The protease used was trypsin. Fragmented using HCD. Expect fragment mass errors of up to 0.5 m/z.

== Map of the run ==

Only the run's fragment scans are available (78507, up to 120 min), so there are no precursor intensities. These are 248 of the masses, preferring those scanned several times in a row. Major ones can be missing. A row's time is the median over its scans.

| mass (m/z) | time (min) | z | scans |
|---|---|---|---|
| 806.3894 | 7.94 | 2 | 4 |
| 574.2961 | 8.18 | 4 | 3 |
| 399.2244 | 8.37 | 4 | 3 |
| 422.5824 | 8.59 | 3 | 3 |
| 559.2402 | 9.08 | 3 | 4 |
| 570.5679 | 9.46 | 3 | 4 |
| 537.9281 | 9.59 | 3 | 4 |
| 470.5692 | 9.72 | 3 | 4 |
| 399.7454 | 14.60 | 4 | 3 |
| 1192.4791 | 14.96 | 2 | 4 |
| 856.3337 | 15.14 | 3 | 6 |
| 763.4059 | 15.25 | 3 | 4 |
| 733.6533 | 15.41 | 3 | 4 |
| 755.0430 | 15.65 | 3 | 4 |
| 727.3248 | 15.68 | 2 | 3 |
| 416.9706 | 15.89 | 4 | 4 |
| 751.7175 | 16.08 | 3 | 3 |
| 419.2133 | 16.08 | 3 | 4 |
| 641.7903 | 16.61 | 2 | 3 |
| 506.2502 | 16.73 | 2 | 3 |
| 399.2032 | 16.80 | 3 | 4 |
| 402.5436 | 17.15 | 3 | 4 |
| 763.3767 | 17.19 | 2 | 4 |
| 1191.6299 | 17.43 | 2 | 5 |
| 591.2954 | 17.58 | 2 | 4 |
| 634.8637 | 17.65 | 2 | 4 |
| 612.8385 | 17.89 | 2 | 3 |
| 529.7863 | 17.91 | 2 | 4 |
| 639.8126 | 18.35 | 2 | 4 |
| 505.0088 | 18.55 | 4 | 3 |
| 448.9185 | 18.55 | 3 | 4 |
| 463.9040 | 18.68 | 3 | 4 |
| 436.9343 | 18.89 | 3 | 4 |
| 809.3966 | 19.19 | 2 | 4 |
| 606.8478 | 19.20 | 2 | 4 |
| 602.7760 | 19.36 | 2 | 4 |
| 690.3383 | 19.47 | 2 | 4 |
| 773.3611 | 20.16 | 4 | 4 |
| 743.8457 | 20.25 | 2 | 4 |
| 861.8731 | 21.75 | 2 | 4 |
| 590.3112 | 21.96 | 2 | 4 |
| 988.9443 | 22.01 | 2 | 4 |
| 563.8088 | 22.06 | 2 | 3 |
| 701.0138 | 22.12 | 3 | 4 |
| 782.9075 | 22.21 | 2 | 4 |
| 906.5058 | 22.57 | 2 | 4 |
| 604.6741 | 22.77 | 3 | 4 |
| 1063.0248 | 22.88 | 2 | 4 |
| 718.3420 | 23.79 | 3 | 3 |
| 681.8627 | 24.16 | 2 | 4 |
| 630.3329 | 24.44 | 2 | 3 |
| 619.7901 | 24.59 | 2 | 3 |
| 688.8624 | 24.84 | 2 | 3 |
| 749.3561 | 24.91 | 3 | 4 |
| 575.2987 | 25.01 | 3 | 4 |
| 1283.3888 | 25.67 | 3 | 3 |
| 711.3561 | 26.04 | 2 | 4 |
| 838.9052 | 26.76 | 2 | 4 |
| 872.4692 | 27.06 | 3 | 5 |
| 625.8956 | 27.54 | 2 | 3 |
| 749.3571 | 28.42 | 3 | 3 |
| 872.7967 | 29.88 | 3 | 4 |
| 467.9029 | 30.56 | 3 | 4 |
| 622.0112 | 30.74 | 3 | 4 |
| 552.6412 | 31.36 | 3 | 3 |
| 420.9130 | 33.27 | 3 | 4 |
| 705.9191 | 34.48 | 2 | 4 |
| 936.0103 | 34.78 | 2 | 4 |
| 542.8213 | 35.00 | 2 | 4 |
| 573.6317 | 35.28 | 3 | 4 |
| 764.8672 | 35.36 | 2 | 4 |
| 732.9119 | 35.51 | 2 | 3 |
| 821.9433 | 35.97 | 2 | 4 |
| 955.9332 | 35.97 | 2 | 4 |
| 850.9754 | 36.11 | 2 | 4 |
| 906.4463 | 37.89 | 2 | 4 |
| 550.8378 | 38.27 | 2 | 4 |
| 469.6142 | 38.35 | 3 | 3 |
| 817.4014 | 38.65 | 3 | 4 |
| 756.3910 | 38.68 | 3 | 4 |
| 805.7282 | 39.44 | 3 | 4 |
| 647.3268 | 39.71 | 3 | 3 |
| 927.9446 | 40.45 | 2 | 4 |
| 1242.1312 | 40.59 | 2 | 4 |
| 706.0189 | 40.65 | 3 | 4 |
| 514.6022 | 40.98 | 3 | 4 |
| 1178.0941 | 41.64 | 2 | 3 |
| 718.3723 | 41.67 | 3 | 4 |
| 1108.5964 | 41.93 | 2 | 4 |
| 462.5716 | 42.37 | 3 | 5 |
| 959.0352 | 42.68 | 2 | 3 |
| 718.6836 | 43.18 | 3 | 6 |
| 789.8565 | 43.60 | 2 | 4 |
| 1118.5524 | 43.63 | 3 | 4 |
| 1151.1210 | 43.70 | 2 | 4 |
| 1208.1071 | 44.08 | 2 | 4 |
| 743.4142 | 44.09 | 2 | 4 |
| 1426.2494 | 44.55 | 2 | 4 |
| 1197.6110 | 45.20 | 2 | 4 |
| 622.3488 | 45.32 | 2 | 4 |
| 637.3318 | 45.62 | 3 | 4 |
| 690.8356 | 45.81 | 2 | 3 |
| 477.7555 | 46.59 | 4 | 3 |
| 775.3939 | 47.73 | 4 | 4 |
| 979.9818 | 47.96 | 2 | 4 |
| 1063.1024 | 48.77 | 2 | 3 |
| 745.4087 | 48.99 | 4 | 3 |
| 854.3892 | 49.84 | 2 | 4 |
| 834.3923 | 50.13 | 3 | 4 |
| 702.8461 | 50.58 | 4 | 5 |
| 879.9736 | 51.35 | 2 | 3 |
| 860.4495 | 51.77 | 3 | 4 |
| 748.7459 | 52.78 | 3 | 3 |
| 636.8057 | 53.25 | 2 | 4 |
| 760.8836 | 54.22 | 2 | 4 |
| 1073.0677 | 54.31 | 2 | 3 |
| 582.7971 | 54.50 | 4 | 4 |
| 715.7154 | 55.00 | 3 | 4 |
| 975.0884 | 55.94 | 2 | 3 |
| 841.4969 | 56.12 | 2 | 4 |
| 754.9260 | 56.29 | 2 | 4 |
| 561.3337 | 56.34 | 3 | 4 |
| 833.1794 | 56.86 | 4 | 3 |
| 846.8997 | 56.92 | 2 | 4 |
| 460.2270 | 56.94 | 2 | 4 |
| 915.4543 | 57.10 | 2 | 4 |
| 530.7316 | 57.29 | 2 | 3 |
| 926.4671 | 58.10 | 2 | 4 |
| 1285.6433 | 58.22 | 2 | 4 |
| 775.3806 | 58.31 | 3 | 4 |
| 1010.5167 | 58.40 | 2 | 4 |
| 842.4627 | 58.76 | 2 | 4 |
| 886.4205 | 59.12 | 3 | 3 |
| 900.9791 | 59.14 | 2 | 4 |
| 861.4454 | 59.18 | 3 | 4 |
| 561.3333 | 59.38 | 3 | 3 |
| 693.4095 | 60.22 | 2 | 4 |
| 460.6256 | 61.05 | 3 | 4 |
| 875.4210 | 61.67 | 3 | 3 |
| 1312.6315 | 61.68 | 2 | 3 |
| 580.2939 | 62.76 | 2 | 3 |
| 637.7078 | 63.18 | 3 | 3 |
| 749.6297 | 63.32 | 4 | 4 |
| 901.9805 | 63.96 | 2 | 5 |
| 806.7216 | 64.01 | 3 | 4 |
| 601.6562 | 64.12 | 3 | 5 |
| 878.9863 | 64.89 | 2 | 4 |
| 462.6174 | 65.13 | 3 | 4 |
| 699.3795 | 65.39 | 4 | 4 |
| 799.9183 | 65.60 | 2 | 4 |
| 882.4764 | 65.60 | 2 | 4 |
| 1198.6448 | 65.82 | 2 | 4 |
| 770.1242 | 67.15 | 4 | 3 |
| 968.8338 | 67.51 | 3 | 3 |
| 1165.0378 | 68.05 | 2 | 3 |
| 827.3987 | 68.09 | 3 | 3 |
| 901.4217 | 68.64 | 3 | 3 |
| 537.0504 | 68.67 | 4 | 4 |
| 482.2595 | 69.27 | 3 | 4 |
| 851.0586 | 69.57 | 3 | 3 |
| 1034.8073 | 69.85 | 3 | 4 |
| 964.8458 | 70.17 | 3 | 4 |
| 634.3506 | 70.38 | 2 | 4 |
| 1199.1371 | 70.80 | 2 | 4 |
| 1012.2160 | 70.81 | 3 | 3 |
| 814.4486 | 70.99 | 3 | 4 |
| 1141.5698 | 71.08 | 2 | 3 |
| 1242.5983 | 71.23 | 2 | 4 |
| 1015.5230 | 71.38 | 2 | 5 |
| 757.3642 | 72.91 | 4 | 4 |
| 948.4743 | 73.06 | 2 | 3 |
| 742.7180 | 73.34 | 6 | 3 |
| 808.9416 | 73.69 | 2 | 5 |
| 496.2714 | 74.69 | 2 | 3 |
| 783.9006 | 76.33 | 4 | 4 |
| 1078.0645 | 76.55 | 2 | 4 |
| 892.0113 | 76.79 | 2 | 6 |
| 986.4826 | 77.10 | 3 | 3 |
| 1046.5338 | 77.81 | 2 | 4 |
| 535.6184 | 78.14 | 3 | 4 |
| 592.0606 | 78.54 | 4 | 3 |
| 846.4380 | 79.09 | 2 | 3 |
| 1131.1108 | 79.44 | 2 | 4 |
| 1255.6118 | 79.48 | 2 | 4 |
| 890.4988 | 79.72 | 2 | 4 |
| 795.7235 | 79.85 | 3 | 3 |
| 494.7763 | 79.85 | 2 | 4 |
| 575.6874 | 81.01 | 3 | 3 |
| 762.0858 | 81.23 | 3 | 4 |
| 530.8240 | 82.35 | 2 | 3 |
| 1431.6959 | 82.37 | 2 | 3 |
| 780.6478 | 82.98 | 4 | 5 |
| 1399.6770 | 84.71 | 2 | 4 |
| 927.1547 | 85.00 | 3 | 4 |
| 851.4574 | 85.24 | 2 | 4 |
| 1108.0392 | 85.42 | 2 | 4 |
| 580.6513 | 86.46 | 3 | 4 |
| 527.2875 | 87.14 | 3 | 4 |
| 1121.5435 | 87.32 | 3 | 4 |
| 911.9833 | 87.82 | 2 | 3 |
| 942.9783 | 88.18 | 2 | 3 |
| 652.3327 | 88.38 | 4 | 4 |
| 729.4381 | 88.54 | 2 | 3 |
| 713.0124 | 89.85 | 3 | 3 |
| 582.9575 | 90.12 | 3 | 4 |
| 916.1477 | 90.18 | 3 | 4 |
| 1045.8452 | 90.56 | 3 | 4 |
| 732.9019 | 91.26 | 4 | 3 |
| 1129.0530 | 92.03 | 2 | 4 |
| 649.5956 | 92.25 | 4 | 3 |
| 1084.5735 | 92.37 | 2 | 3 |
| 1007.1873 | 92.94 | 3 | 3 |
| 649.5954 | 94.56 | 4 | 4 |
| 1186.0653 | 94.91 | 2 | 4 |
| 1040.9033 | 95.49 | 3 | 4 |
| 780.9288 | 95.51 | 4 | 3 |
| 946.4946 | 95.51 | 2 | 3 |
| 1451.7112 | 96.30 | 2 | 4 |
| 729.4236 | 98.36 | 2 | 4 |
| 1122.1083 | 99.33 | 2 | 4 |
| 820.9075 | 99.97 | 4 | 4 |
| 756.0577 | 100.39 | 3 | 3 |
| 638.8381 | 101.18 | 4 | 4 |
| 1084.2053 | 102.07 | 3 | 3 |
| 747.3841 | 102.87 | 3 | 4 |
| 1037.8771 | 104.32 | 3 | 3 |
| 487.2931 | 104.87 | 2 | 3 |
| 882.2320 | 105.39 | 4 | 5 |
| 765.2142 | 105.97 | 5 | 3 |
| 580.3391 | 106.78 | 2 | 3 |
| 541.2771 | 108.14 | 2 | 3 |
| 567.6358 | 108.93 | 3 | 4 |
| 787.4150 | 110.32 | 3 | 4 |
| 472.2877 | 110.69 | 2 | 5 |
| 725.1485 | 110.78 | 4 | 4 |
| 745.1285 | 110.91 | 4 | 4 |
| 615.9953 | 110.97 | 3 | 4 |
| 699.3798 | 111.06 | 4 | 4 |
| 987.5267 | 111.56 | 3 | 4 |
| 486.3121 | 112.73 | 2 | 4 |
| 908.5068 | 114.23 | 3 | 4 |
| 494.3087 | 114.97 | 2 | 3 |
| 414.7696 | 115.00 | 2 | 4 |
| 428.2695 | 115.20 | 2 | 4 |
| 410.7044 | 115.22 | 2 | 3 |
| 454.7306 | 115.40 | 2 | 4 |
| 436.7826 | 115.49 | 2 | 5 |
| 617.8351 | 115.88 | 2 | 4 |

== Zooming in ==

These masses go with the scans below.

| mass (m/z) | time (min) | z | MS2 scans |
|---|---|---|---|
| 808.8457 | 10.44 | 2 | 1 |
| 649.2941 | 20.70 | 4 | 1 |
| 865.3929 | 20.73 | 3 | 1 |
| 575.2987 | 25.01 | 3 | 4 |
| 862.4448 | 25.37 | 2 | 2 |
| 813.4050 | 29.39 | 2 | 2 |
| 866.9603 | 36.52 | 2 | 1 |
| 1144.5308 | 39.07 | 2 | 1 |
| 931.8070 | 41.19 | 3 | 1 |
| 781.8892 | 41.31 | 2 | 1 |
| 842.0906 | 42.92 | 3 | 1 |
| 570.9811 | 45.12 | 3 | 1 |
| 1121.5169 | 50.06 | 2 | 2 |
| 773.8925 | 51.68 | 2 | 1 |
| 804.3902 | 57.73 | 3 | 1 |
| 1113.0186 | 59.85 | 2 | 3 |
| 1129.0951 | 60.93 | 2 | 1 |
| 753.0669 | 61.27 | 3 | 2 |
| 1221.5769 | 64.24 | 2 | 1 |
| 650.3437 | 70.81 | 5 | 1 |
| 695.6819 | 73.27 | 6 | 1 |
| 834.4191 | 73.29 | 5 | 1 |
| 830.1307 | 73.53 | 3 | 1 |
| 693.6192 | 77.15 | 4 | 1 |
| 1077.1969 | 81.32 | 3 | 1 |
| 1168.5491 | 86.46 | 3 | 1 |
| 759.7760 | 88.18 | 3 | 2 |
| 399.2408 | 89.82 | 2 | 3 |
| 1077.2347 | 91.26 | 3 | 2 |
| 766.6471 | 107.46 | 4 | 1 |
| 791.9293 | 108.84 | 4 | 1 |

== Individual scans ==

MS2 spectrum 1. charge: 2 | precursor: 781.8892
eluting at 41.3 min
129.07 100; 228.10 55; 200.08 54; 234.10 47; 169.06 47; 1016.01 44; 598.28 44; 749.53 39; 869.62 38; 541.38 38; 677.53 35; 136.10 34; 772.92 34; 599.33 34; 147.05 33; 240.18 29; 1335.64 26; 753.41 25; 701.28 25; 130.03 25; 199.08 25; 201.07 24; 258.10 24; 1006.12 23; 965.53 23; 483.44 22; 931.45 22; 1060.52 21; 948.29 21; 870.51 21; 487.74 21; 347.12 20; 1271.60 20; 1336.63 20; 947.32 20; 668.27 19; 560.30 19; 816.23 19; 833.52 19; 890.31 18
Assignments: a2 = 200.08, b2 = 228.10, y2 = 234.10, y3 or a3 = 347.12, y11²⁺ = 668.27, y6 = 701.28, precursor-H2O²⁺ = 772.92, y7 = 816.23, y8 = 931.45, a8 = 947.32, y9 = 1060.52, y11 = 1335.64, y11 M+1 = 1336.63
Top hit: VQM[Oxidation]QEDDIQLLKS
Posterior probability: 99%
Other contenders: n/a

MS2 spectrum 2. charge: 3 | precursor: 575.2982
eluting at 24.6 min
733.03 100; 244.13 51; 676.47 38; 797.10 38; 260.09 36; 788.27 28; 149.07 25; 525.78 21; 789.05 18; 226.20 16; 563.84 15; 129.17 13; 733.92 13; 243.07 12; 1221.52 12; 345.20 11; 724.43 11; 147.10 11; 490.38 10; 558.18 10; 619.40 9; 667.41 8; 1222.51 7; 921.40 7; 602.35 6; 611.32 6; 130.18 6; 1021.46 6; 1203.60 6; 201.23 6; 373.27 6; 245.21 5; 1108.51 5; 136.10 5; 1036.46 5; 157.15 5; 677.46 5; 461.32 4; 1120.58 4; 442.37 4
Assignments: y1-H2O = 129.17, y1 = 147.10, y2-H2O = 226.20, b2-NH3 = 243.07, y2 = 244.13, b2 = 260.09, y3 = 345.20, b3 = 373.27, y8²⁺ = 490.38, y13-H2O³⁺ = 525.78, y10²⁺ = 619.40, y11-H2O²⁺ = 667.41, y11²⁺ = 676.47, y12²⁺ = 733.03, y13-H2O²⁺ or y13-NH3²⁺ = 788.27, y13²⁺ = 797.10, y9 = 1108.51
Top hit: MQLNEELRHEVTPK
Posterior probability: 99%
Other contenders: n/a

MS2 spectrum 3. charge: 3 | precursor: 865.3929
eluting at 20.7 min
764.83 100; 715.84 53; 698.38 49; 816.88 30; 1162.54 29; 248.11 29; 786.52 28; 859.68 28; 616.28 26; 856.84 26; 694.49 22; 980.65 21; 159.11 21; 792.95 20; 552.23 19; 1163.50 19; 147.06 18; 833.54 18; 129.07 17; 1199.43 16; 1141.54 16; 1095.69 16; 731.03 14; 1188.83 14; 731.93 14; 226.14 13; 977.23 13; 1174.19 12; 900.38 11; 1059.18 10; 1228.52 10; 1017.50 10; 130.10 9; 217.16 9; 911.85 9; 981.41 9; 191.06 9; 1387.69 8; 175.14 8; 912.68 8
Assignments: y1-H2O = 129.07, y1 = 147.06, imm. W = 159.11, a2 = 191.06, y2 = 248.11, y11²⁺ = 698.38, y18³⁺ = 731.03, y19³⁺ = 792.95, b20³⁺ = 816.88, precursor-H2O³⁺ = 859.68, b7 = 900.38, y16²⁺ = 980.65, b17²⁺ = 1059.18, y18²⁺ = 1095.69, b19²⁺ = 1174.19, y19²⁺ = 1188.83, b10 = 1199.43
Top hit: SMWTEHKSPDGRTYYYNTETK
Posterior probability: 90%
Other contenders: n/a

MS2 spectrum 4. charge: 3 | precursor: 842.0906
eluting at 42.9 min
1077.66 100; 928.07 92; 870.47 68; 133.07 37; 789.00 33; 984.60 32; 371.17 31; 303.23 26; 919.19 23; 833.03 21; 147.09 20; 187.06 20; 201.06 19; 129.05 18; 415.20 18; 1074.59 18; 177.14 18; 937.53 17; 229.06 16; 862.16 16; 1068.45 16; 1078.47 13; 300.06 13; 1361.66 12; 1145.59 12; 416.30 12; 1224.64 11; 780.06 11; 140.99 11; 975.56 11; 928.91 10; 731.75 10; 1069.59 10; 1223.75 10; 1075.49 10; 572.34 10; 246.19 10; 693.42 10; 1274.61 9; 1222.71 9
Assignments: y1-H2O = 129.05, y1 = 147.09, a2 = 187.06, y2-NH3 = 229.06, y2 = 246.19, y3 = 303.23, b3 = 371.17, y4 = 416.30, y6 = 572.34, y14²⁺ = 731.75, y15-H2O²⁺ = 780.06, y15²⁺ = 789.00, y16²⁺ = 870.47, y17²⁺ = 928.07, y9 = 937.53, y18-H2O²⁺ = 975.56, y18²⁺ = 984.60, y20-H2O²⁺ = 1068.45, y10 = 1074.59, y10 M+1 = 1075.49, y20²⁺ = 1077.66, y11 or b10-H2O = 1145.59, y12 = 1274.61, y13 = 1361.66
Top hit: TLRADIDYNTSEAHTTYGVIGVK
Posterior probability: 99%
Other contenders: n/a

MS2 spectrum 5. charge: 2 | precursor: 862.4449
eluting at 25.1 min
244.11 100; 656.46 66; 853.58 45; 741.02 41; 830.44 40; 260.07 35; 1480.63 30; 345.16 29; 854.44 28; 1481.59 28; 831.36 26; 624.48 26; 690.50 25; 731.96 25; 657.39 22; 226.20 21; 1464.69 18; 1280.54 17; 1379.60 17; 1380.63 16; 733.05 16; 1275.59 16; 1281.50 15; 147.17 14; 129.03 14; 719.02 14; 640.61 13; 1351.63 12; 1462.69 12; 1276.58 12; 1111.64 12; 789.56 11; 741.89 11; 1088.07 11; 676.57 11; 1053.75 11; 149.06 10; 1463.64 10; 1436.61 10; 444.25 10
The same neutral mass as scan 2, in a different charge state and at about the same time. Recurring here: scan 2's b2, y1, y2 and y11²⁺.
Assignments: y1-H2O = 129.03, y1 = 147.17, y2 = 244.11, b2 = 260.07, y3 or a3 = 345.16, y4 = 444.25, y11²⁺ = 676.57, b11²⁺ = 690.50, b12²⁺ = 741.02, b13²⁺ = 789.56, precursor-H2O²⁺ = 853.58, b10 = 1280.54, b10 M+1 = 1281.50, y11 = 1351.63, b11 = 1379.60, b11 M+1 = 1380.63, b12-H2O = 1462.69, y12 = 1464.69, b12 = 1480.63, b12 M+1 = 1481.59
Top hit: MQLNEELRHEVTPK
Posterior probability: 90%
Other contenders: n/a

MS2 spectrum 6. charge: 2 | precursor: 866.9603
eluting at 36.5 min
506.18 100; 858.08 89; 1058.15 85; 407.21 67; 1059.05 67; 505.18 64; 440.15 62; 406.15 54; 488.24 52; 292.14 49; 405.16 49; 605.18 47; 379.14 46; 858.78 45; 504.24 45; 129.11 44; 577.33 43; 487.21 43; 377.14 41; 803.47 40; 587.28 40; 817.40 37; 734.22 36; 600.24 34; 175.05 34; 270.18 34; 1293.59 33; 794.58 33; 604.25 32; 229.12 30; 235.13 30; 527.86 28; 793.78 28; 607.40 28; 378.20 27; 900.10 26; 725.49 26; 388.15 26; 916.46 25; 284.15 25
Assignments: y1-H2O = 129.11, y2 = 284.15, y3 = 440.15, b4-NH3 = 487.21, b4 = 504.24, b12²⁺ = 725.49, b13²⁺ = 793.78, b7 = 817.40, precursor-H2O²⁺ = 858.08, y7 = 916.46, b11 = 1293.59
Top hit: ARYLSLLPYTDRHQ
Posterior probability: 90%
Other contenders: n/a

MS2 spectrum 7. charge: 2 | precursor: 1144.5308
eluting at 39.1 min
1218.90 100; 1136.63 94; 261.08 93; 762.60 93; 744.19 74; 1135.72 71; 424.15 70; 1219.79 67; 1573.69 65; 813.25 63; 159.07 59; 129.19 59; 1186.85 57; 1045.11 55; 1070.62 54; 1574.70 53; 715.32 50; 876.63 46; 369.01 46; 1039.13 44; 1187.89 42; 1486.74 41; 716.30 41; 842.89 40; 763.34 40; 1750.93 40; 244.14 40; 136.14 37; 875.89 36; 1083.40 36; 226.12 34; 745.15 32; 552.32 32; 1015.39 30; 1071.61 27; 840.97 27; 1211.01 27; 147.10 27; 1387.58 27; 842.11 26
Assignments: y1-H2O = 129.19, imm. Y = 136.14, y1 = 147.10, imm. W = 159.07, y2 = 261.08, b3-H2O = 369.01, y3 = 424.15, y4 = 552.32, y5 = 715.32, y8 = 1015.39, precursor-H2O²⁺ = 1135.72, y11 or b13 = 1387.58, b15 = 1573.69, b15 M+1 = 1574.70
Top hit: VTWAASLGDRSENADYQYNK
Posterior probability: 90%
Other contenders: n/a

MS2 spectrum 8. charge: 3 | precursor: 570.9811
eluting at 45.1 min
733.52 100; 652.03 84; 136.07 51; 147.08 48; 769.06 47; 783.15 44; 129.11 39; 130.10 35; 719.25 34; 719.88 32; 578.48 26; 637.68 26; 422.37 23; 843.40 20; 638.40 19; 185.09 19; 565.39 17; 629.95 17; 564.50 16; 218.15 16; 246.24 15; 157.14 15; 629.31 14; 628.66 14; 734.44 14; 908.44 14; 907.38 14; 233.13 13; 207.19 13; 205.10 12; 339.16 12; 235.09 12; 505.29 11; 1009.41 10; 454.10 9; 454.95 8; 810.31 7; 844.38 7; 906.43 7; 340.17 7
Assignments: a1 or y1-H2O = 129.11, imm. Y = 136.07, y1 = 147.08, y3²⁺ = 205.10, b4²⁺ = 233.13, y2 = 246.24, precursor-H2O³⁺ = 565.39, b10²⁺ = 578.48, b11²⁺ = 652.03, b6 or b12²⁺ = 733.52, y13-H2O²⁺ = 769.06, b13²⁺ = 783.15
Top hit: RHGIRLGFMSFYVK
Posterior probability: 80%
Other contenders: n/a

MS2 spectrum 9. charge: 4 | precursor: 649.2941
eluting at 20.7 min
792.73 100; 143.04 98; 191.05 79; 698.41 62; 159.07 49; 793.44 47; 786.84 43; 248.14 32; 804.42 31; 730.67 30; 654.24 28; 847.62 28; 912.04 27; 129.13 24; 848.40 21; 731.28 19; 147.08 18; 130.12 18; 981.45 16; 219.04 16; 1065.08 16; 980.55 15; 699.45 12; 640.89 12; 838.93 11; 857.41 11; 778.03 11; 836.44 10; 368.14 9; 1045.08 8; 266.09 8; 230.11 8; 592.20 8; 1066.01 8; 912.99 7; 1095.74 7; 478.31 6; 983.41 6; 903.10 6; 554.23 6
The same neutral mass as scan 3, in a different charge state and at about the same time. Shared peaks include scan 3's y1, y2, y11²⁺, y16²⁺, y18²⁺, y18³⁺ and y19³⁺.
Assignments: y1-H2O = 129.13, y1 = 147.08, imm. W = 159.07, a2 = 191.05, b2 = 219.04, y2-H2O = 230.11, y2 = 248.14, y4 = 478.31, y5 = 592.20, y16³⁺ = 654.24, y11²⁺ = 698.41, y18³⁺ = 730.67, y19³⁺ = 792.73, y13²⁺ = 804.42, y20³⁺ = 836.44, b14²⁺ or y14-H2O²⁺ = 838.93, y14²⁺ = 847.62, y15-H2O²⁺ = 903.10, y16²⁺ = 980.55, y17²⁺ = 1045.08, y18²⁺ = 1095.74
Top hit: SMWTEHKSPDGRTYYYNTETK
Posterior probability: 99%
Other contenders: n/a

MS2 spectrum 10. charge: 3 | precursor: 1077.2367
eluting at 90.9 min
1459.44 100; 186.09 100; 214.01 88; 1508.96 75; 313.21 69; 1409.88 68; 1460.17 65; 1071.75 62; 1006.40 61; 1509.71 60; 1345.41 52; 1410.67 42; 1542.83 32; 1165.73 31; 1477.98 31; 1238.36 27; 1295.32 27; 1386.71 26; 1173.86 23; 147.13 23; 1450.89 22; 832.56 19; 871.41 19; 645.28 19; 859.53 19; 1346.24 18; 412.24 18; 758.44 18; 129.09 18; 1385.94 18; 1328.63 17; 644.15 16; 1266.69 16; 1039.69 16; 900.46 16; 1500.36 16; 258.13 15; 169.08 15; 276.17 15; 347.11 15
Assignments: y1-H2O = 129.09, y1 = 147.13, a2 = 186.09, b2 = 214.01, y2-H2O = 258.13, y2 = 276.17, b3 = 313.21, y3 = 347.11, b4 = 412.24, y12²⁺ = 644.15, y15²⁺ = 832.56, y9 = 900.46, y27³⁺ = 1006.40, b20²⁺ = 1165.73, y21²⁺ = 1173.86, y22²⁺ = 1238.36, y24²⁺ = 1345.41, b25²⁺ = 1385.94, y25²⁺ = 1409.88, y26²⁺ = 1459.44, b27²⁺ = 1477.98, y27²⁺ = 1508.96
Top hit: NVVVETLEQLGIRDMVFTREPGGTQLAEK
Posterior probability: 99%
Other contenders: n/a

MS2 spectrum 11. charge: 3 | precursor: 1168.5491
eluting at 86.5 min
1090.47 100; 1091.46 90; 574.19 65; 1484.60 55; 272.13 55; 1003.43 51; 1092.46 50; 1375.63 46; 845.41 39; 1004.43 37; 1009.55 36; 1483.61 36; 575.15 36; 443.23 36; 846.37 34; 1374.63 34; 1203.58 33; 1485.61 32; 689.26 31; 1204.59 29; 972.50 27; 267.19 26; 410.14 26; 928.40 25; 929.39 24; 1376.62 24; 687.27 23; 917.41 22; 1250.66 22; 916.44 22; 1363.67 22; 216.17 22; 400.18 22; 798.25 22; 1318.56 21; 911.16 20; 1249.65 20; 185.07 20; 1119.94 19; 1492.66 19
Assignments: nothing assigned
Top hit: no confident match

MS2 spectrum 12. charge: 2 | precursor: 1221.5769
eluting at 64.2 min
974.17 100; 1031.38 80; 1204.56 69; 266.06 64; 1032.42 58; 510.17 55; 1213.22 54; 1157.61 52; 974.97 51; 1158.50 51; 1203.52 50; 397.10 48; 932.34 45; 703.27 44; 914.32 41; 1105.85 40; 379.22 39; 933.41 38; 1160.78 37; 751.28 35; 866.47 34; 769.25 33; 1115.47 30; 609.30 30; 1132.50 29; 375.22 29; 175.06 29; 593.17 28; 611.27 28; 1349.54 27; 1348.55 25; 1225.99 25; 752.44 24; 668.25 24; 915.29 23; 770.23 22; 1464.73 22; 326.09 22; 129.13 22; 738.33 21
Assignments: y1 = 175.06, b2 = 266.06, y3 = 375.22, b3 = 379.22, b4 = 510.17, b5 = 609.30, y7 = 703.27, b6 = 738.33, b7 = 866.47, y10 = 1105.85, y12 = 1348.55, y12 M+1 = 1349.54
Top hit: HQLMVEQLDNETWDAAADTVR
Posterior probability: 99%
Other contenders: n/a

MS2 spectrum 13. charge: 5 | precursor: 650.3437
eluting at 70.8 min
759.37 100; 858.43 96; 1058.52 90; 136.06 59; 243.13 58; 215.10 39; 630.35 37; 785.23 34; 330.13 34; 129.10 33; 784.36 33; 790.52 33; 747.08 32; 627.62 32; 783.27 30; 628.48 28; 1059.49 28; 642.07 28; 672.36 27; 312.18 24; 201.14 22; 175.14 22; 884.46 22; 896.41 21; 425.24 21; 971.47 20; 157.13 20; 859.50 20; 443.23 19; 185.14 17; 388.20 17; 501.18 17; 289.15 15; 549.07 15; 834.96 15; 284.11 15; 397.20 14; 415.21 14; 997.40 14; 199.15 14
Assignments: imm. Y = 136.06, y1-H2O = 157.13, y1 = 175.14, b3-NH3 = 388.20, b9²⁺ or y9²⁺ = 549.07, y20³⁺ = 747.08, b6 = 783.27, b13²⁺ = 784.36, y21³⁺ = 785.23, y14²⁺ = 790.52, b14²⁺ = 834.96, y7 = 884.46, b7 = 896.41, y8 = 997.40
Top hit: M[Oxidation]RTSQYLLSTLKETPADAEVISHQLMLR
Posterior probability: 90%
Other contenders: n/a

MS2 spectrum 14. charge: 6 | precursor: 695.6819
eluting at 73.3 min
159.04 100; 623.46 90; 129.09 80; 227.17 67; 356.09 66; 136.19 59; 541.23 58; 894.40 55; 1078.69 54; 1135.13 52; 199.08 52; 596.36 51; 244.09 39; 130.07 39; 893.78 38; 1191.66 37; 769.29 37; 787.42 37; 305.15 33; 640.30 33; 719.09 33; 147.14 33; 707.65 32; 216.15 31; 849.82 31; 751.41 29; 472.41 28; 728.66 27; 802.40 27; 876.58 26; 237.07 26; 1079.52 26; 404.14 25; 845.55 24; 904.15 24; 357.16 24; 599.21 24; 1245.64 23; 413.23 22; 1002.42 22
Assignments: y1-H2O = 129.09, imm. Y = 136.19, y1 = 147.14, imm. W = 159.04, y3 = 305.15, y4 = 404.14, y5 = 541.23, y12²⁺ = 623.46, y6 = 640.30, b7 = 769.29, y7 = 787.42, y15²⁺ = 845.55, y9 = 1002.42, b19²⁺ = 1078.69, b20²⁺ = 1135.13, b21²⁺ = 1191.66, y12 = 1245.64
Top hit: IDKPEADPDRVKNELSQYGILPEEWGGESQFVHVSAK isolated at M+1
Posterior probability: 85%
Other contenders: n/a

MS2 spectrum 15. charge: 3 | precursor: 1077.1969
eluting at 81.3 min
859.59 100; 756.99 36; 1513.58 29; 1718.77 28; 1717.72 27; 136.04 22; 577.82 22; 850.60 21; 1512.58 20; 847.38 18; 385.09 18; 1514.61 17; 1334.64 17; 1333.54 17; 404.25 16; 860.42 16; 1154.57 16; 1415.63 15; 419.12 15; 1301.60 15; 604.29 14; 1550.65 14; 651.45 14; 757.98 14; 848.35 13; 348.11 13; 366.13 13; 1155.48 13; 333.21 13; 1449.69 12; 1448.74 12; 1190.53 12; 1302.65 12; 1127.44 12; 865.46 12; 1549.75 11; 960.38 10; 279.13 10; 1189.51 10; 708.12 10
Assignments: b11²⁺ = 577.82, b12²⁺ = 651.45, b13²⁺ or y12²⁺ = 708.12, y13²⁺ = 756.99, b8-H2O = 847.38, b16-H2O²⁺ or y15-NH3²⁺ = 850.60, b16²⁺ = 859.59, b8 = 865.46, b11 = 1154.57, b11 M+1 = 1155.48, b12 = 1301.60, b12 M+1 = 1302.65, y12 = 1415.63, y13 = 1512.58, b14 = 1513.58, b14 M+1 = 1514.61, b16 = 1717.72, b16 M+1 = 1718.77
Top hit: AARPDIQISSDFIVGFPGETTEDFEKTMK
Posterior probability: 90%
Other contenders: n/a

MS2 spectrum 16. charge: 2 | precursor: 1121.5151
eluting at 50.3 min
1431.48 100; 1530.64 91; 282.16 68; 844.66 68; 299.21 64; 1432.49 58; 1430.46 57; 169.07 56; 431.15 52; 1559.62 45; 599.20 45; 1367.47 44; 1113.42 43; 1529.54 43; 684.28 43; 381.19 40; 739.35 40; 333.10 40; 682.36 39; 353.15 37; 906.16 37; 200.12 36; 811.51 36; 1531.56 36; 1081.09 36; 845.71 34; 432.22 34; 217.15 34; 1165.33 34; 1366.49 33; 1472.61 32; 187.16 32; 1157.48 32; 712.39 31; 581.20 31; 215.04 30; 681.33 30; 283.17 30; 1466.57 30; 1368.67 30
Assignments: a2 = 187.16, y2-H2O = 200.12, b2 = 215.04, b4 = 431.15, b6-H2O = 581.20, b6 = 599.20, y6 = 681.33, a7 = 684.28, b7 = 712.39, b8 = 811.51, y17²⁺ = 906.16, y13 = 1430.46, y14 = 1529.54
Top hit: LTDTPAIVSTDADEMSTQM[Oxidation]AK isolated at M+1
Posterior probability: 80%
Other contenders: n/a

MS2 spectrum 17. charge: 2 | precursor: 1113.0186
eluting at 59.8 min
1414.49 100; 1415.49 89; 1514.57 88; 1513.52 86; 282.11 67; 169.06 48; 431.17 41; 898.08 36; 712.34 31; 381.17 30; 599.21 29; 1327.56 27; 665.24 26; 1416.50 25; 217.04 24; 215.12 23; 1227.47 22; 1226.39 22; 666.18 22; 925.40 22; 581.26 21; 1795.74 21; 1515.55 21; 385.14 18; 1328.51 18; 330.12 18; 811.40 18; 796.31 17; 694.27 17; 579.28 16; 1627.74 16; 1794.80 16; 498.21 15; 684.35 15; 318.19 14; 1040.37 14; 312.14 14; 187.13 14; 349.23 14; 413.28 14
Assignments: a2 = 187.13, b2 = 215.12, b3-H2O = 312.14, b3 = 330.12, y3 = 349.23, b4 = 431.17, b6-H2O = 581.26, b6 = 599.21, y6 = 665.24, a7 = 684.35, b7-H2O = 694.27, b7 = 712.34, y7 = 796.31, b8 = 811.40, y17²⁺ = 898.08, y8 = 925.40, y9 = 1040.37, y11 = 1226.39, y12 = 1327.56, y12 M+1 = 1328.51, y13 = 1414.49, y13 M+1 = 1415.49, y14 = 1513.52, y14 M+1 = 1514.57, y17 = 1794.80, y17 M+1 = 1795.74
Top hit: LTDTPAIVSTDADEMSTQMAK
Posterior probability: 99%
Other contenders: n/a

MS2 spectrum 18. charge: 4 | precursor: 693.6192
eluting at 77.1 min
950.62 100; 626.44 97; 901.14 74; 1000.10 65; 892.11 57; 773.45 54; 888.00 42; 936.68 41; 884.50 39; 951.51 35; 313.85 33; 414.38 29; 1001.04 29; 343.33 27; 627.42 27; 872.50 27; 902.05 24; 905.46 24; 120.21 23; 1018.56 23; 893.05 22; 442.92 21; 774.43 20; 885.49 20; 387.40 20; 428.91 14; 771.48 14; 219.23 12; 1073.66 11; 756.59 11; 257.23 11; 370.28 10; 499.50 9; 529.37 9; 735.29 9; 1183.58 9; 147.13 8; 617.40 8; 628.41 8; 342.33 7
Assignments: imm. F = 120.21, y1 = 147.13, b2 = 219.23, y6²⁺ = 313.85, y3 = 343.33, y7²⁺ = 387.40, y4 = 414.38, b8²⁺ = 442.92, b9²⁺ = 499.50, y5 = 529.37, b5 = 617.40, y6 = 626.44, y6 M+1 = 627.42, b14²⁺ = 756.59, b7 = 771.48, y7 = 773.45, y7 M+1 = 774.43, y8 = 872.50, b8 = 884.50, b8 M+1 = 885.49, y17²⁺ = 888.00, b17-H2O²⁺ = 892.11, b17²⁺ = 901.14, b18²⁺ = 950.62, b19²⁺ = 1000.10, b20²⁺ = 1073.66, b11 = 1183.58
Top hit: AFRELPGLIADGRDMGTVVFPDAPVK
Posterior probability: 99%
Other contenders: n/a

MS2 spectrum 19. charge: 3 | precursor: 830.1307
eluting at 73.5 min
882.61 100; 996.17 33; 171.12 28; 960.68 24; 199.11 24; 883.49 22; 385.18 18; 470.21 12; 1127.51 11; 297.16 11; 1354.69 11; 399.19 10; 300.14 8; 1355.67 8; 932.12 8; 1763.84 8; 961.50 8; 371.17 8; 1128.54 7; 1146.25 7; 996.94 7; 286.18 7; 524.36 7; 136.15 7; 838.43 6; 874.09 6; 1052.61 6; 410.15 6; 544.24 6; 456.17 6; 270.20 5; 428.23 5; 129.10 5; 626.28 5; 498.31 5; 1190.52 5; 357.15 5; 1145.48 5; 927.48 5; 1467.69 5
Assignments: a2 = 171.12, b2 = 199.11, b3 = 270.20, y3-H2O = 300.14, a4 = 357.15, b4 = 385.18, a5 = 470.21, b5 = 498.31, y5 = 544.24, b7 = 626.28, y16²⁺ = 882.61, y8 = 927.48, y17²⁺ = 932.12, y18²⁺ = 960.68, y19²⁺ = 996.17, y20²⁺ = 1052.61, y10 = 1127.51, y10 M+1 = 1128.54, y22²⁺ = 1145.48, y12 = 1354.69, y12 M+1 = 1355.67, y13 = 1467.69, y16 = 1763.84
Top hit: VVADIAGVPAQINIAEVRKPELDA
Posterior probability: 99%
Other contenders: n/a

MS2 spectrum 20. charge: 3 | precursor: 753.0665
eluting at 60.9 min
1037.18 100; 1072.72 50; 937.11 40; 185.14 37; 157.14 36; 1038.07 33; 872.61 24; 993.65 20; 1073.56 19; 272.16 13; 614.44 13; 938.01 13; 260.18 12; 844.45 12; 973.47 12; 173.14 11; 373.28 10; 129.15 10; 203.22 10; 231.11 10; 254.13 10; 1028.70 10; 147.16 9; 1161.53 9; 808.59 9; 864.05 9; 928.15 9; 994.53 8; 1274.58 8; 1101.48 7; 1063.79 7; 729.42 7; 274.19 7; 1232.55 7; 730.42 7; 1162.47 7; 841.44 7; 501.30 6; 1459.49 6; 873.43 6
Assignments: y1-H2O = 129.15, y1 = 147.16, a2 = 157.14, b2 = 185.14, b3-H2O = 254.13, y2 = 260.18, b3 = 272.16, y3 = 373.28, y4 = 501.30, y5 = 614.44, y6 = 729.42, y13²⁺ = 808.59, y7 = 844.45, y14²⁺ = 872.61, y15-H2O²⁺ = 928.15, y15²⁺ = 937.11, y8 = 973.47, y16²⁺ = 993.65, y17²⁺ = 1037.18, y18-H2O²⁺ = 1063.79, y18²⁺ = 1072.72, y9 = 1101.48, y10 = 1232.55
Top hit: IASLEQRVQMQEDDIQLLK
Posterior probability: 99%
Other contenders: n/a

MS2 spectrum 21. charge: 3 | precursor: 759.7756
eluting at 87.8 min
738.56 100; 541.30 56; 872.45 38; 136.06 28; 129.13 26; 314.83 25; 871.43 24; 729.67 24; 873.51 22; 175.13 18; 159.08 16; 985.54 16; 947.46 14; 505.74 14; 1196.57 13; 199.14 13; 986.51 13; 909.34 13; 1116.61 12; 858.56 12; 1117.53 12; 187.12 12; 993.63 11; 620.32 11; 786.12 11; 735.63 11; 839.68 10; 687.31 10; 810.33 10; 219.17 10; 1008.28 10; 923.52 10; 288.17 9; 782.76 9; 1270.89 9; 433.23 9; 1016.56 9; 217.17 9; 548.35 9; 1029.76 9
Assignments: y1 = 175.13, y5²⁺ = 314.83, y9²⁺ = 505.74, y10²⁺ or b9²⁺ = 541.30, b7 = 871.43, y11 or b10 = 1196.57
Top hit: M[Oxidation]LIRVEIPIDAPGIDALLRR
Posterior probability: 90%
Other contenders: n/a

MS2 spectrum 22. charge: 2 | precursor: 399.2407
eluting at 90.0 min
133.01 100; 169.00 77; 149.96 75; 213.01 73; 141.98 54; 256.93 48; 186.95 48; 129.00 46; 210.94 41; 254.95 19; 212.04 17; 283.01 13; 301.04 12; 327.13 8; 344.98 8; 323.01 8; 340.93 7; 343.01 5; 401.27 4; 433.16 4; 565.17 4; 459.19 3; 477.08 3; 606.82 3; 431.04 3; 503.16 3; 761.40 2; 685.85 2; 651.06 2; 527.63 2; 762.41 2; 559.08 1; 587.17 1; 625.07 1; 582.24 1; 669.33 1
Assignments: nothing assigned
Top hit: no reliable match

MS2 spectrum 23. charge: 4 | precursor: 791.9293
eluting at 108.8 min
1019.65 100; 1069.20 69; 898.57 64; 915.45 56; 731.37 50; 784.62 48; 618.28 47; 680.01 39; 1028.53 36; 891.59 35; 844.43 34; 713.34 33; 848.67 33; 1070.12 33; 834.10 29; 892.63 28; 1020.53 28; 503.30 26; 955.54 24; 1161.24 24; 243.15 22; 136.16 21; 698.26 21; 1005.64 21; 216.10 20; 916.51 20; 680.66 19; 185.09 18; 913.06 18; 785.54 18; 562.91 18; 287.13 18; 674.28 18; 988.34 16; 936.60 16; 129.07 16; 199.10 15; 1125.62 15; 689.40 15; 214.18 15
Assignments: a1 = 129.07, y5 = 503.30, y6 = 618.28, b19³⁺ = 680.01, b20³⁺ or y7-H2O = 713.34, y7 = 731.37, y8 = 844.43, b16²⁺ = 848.67, b17²⁺ = 898.57, y17²⁺ = 913.06, y9 = 915.45, y9 M+1 = 916.51, b18²⁺ = 955.54, b19²⁺ = 1019.65, y10 = 1028.53, b20²⁺ = 1069.20, b21²⁺ = 1125.62, b22²⁺ = 1161.24
Top hit: RAEITPANADTVTREAVNQVIALLDSGALR
Posterior probability: 90%
Other contenders: n/a

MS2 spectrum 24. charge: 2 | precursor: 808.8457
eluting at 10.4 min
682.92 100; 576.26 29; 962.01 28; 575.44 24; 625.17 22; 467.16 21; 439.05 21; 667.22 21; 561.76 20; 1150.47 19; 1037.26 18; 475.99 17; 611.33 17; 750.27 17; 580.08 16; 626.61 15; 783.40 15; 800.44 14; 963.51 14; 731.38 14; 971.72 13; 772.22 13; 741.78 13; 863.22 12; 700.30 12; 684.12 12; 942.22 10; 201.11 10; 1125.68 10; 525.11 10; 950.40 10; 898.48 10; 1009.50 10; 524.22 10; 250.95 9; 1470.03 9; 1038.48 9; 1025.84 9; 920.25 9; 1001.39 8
Assignments: b2 = 201.11, a4 = 439.05, y4 or b4 = 467.16, b5 = 580.08, b12²⁺ = 625.17, b6 = 667.22, b13²⁺ = 682.92, y8 = 863.22, y9 = 950.40, y10 = 1037.26, y11 or b11 = 1150.47
Top hit: AEEHISSSHGDVDYA
Posterior probability: 99%
Other contenders: n/a

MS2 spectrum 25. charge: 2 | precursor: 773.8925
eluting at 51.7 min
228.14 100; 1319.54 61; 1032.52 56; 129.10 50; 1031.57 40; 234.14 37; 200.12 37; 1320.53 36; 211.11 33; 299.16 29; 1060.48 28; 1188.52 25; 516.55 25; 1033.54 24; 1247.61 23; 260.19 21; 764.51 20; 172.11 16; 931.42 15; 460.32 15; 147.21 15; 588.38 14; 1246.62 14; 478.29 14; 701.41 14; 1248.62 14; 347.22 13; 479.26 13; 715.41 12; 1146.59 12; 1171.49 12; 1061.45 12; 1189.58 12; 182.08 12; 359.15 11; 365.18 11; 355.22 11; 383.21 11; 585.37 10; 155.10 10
Compared with scan 1, this peptide measures about 15.99 Da lighter. The peaks in common include that scan's b2, y2, y6, y8 and y9. Shifted by that mass: that scan's y11 to 1319.54.
Assignments: a2 = 200.12, b2-NH3 = 211.11, b2 = 228.14, y2 = 234.14, y3 = 347.22, b3 = 359.15, y4 = 460.32, y5 = 588.38, y6 = 701.41, y12-H2O²⁺ = 715.41, y8 = 931.42, y9 = 1060.48, y9 M+1 = 1061.45, y10-NH3 = 1171.49, y10 = 1188.52, y10 M+1 = 1189.58, y11 = 1319.54, y11 M+1 = 1320.53
Top hit: VQMQEDDIQLLKS
Posterior probability: 99%
Other contenders: n/a

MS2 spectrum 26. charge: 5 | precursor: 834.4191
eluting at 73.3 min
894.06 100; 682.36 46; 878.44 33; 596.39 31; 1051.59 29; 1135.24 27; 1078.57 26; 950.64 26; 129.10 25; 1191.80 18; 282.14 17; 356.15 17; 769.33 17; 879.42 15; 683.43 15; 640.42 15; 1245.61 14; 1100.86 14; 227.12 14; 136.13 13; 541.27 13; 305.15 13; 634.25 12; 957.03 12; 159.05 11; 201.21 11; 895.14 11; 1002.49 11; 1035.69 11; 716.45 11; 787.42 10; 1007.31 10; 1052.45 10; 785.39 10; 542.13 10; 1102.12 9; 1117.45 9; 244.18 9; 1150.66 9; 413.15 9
Assignments: y1-H2O = 129.10, imm. Y = 136.13, imm. W = 159.05, y3 = 305.15, y5 = 541.27, y6 = 640.42, y13²⁺ = 716.45, b7 = 769.33, y7 = 787.42, y16²⁺ = 894.06, y17²⁺ = 950.64, y9 = 1002.49, y18²⁺ or b27-H2O³⁺ = 1007.31, y19²⁺ = 1035.69, b19²⁺ = 1078.57, y20²⁺ = 1117.45, b20²⁺ = 1135.24, b21²⁺ = 1191.80, y12 = 1245.61
Top hit: IDKPEADPDRVKNELSQYGILPEEWGGESQFVHVSAK
Posterior probability: 90%
Other contenders: n/a

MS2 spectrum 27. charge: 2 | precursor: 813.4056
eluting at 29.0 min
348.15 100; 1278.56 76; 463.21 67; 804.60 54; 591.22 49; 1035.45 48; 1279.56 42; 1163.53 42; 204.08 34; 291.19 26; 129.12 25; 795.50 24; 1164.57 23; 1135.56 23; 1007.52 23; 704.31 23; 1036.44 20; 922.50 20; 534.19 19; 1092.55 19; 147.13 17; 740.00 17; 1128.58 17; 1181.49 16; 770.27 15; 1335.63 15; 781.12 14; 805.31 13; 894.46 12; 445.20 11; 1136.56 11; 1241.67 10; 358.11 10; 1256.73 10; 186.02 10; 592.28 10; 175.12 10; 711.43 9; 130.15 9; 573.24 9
Assignments: y1-H2O = 129.12, y1 = 147.13, y2-H2O = 186.02, y2 = 204.08, y3 = 291.19, y4 = 348.15, y5-H2O = 445.20, y5 = 463.21, y6 = 534.19, y7-H2O = 573.24, y7 = 591.22, y7 M+1 = 592.28, y8 = 704.31, y15²⁺ = 711.43, y16²⁺ = 740.00, precursor-H2O²⁺ = 804.60, precursor-NH3²⁺ = 805.31, a9 = 894.46, b9 = 922.50, a10 = 1007.52, b10 = 1035.45, b10 M+1 = 1036.44, b11 = 1092.55, a12 = 1135.56, b12 = 1163.53, b12 M+1 = 1164.57, b13 = 1278.56, b13 M+1 = 1279.56, b14 = 1335.63
Top hit: FGGGNRYGLIGAN[Deamidated]GSGK
Posterior probability: 98%
Other contenders: n/a

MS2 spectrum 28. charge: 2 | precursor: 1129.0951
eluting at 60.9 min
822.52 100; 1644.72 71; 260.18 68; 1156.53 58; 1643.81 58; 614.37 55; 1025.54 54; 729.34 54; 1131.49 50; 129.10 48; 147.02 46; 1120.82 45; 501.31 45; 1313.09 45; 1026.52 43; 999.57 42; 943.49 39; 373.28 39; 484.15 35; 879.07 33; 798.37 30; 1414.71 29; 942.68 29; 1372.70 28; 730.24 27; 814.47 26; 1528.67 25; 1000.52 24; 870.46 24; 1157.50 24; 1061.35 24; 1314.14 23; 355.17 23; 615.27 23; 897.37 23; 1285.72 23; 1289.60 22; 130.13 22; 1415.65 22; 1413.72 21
The same neutral mass as scan 20, in a different charge state and at about the same time. The peaks in common include that scan's y1, y2, y3, y4, y5 and y6.
Assignments: y1-H2O = 129.10, y1 = 147.02, y2 = 260.18, y3-H2O = 355.17, y3 = 373.28, y4 = 501.31, y5 = 614.37, y5 M+1 = 615.27, y6 = 729.34, y6 M+1 = 730.24, b7 = 798.37, b14²⁺ = 822.52, b15²⁺ = 879.07, b8 = 897.37, b17²⁺ = 999.57, b9 = 1025.54, b9 M+1 = 1026.52, b10 = 1156.53, b10 M+1 = 1157.50, b12 = 1413.72, b13 = 1528.67, b14 = 1643.81, b14 M+1 = 1644.72
Top hit: IASLEQRVQMQEDDIQLLK
Posterior probability: 99%
Other contenders: n/a

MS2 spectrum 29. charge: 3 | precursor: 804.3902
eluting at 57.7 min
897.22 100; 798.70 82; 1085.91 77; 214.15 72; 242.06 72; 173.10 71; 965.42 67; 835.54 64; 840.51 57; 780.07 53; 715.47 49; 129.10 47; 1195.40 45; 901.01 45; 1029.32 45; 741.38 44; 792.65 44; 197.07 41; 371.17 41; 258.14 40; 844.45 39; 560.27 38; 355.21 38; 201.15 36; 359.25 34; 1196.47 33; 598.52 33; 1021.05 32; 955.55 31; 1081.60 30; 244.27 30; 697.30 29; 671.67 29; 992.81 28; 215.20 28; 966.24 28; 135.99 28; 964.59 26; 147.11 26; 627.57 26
Assignments: a2 = 214.15, b2 = 242.06, y2-H2O = 244.27, b3 = 355.21, y3 = 359.25, y5 = 560.27, y12²⁺ = 598.52, y13²⁺ = 671.67, y6 = 697.30, y14²⁺ = 715.47, y15²⁺ = 780.07, precursor-H2O³⁺ = 798.70, b8-H2O = 964.59, y18²⁺ or b8-NH3 = 965.42, y19²⁺ = 1029.32, y10 = 1081.60, y20²⁺ = 1085.91, y12 = 1195.40, y12 M+1 = 1196.47
Top hit: QLLQELQESFGGPTGEHNSPRS
Posterior probability: 99%
Other contenders: n/a

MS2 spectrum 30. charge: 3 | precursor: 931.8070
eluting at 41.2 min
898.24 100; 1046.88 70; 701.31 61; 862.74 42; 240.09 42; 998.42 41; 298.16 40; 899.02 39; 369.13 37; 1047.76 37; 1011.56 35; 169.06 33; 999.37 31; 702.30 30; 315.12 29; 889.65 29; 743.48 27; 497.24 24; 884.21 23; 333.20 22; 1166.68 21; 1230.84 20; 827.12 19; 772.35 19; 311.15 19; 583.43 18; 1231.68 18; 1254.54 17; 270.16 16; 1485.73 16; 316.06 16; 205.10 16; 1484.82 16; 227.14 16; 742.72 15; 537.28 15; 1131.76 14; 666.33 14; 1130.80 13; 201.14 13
Assignments: y2 = 205.10, b2 = 270.16, y3-H2O = 315.12, y3 = 333.20, b5 = 583.43, y7 = 701.31, y7 M+1 = 702.30, b13²⁺ = 742.72, y8 = 772.35, b15²⁺ = 827.12, b16²⁺ = 862.74, b17²⁺ = 898.24, y10 = 998.42, y10 M+1 = 999.37, b20²⁺ = 1046.88, b22²⁺ = 1130.80, b24²⁺ = 1230.84, b13 = 1484.82, b13 M+1 = 1485.73
Top hit: IRLSIKEATEQSQPAAAPEAPAAEQGE isolated at M+1
Posterior probability: 60%
Other contenders: IRLSIKEATEQSQ[Deamidated]PAAAPEAPAAEQGE (10%); IRLSIKEATEQ[Deamidated]SQPAAAPEAPAAEQGE (10%)

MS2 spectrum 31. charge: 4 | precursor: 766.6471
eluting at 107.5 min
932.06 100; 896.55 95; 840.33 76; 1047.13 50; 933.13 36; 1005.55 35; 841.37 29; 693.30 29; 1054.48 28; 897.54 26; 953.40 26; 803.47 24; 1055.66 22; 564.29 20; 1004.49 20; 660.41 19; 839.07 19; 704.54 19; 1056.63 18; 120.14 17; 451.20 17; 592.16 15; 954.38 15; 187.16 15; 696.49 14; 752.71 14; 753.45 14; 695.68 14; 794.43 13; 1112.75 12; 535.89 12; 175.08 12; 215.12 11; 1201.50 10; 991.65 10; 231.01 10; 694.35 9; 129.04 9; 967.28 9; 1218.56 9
Assignments: imm. F = 120.14, y1 = 175.08, y3 = 451.20, y4 = 564.29, b11²⁺ = 660.41, y5 = 693.30, y5 M+1 = 694.35, b20³⁺ = 704.54, b14²⁺ = 752.71, b15-H2O²⁺ = 794.43, b15²⁺ = 803.47, b16²⁺ = 839.07, y6 = 840.33, y6 M+1 = 841.37, b17²⁺ = 896.55, b18²⁺ = 932.06, y7 = 953.40, y7 M+1 = 954.38, b19²⁺ = 1005.55, b20-H2O²⁺ = 1047.13, y8 = 1054.48, y8 M+1 = 1055.66, b21²⁺ = 1112.75, y9 = 1201.50
Top hit: [Acetyl]-RLYNDKVIAGFAGGTADAFTLFELFER
Posterior probability: 30%
Other contenders: n/a

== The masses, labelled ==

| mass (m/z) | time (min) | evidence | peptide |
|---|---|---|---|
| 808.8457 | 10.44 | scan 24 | AEEHISSSHGDVDYA |
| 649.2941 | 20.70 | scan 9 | SMWTEHKSPDGRTYYYNTETK |
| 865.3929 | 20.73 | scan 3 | SMWTEHKSPDGRTYYYNTETK |
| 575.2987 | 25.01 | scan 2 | MQLNEELRHEVTPK |
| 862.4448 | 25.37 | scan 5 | MQLNEELRHEVTPK |
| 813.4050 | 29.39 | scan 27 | FGGGNRYGLIGAN[Deamidated]GSGK |
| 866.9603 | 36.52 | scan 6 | ARYLSLLPYTDRHQ |
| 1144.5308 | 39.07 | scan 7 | VTWAASLGDRSENADYQYNK |
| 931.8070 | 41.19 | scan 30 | IRLSIKEATEQSQPAAAPEAPAAEQGE isolated at M+1 (modification uncertain) |
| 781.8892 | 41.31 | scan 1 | VQM[Oxidation]QEDDIQLLKS |
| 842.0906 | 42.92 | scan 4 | TLRADIDYNTSEAHTTYGVIGVK |
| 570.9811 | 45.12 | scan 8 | RHGIRLGFMSFYVK (uncertain) |
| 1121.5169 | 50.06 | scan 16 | LTDTPAIVSTDADEMSTQM[Oxidation]AK isolated at M+1 (uncertain) |
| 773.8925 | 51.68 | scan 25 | VQMQEDDIQLLKS |
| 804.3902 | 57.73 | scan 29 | QLLQELQESFGGPTGEHNSPRS |
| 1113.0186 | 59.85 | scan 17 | LTDTPAIVSTDADEMSTQMAK |
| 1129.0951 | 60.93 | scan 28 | IASLEQRVQMQEDDIQLLK |
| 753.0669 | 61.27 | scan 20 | IASLEQRVQMQEDDIQLLK |
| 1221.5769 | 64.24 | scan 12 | HQLMVEQLDNETWDAAADTVR |
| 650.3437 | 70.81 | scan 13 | M[Oxidation]RTSQYLLSTLKETPADAEVISHQLMLR |
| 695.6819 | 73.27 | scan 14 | IDKPEADPDRVKNELSQYGILPEEWGGESQFVHVSAK isolated at M+1 |
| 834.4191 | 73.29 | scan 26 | IDKPEADPDRVKNELSQYGILPEEWGGESQFVHVSAK |
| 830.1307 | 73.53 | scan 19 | VVADIAGVPAQINIAEVRKPELDA |
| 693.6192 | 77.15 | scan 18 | AFRELPGLIADGRDMGTVVFPDAPVK |
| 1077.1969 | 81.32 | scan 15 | AARPDIQISSDFIVGFPGETTEDFEKTMK |
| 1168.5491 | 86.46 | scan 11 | unassigned |
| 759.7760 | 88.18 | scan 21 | M[Oxidation]LIRVEIPIDAPGIDALLRR |
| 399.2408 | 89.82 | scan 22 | probably an ethoxylated polymer, in a series with steps of C2H4O |
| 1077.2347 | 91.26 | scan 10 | NVVVETLEQLGIRDMVFTREPGGTQLAEK |
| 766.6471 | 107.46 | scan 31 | [Acetyl]-RLYNDKVIAGFAGGTADAFTLFELFER (only a guess) |
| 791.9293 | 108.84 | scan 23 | RAEITPANADTVTREAVNQVIALLDSGALR |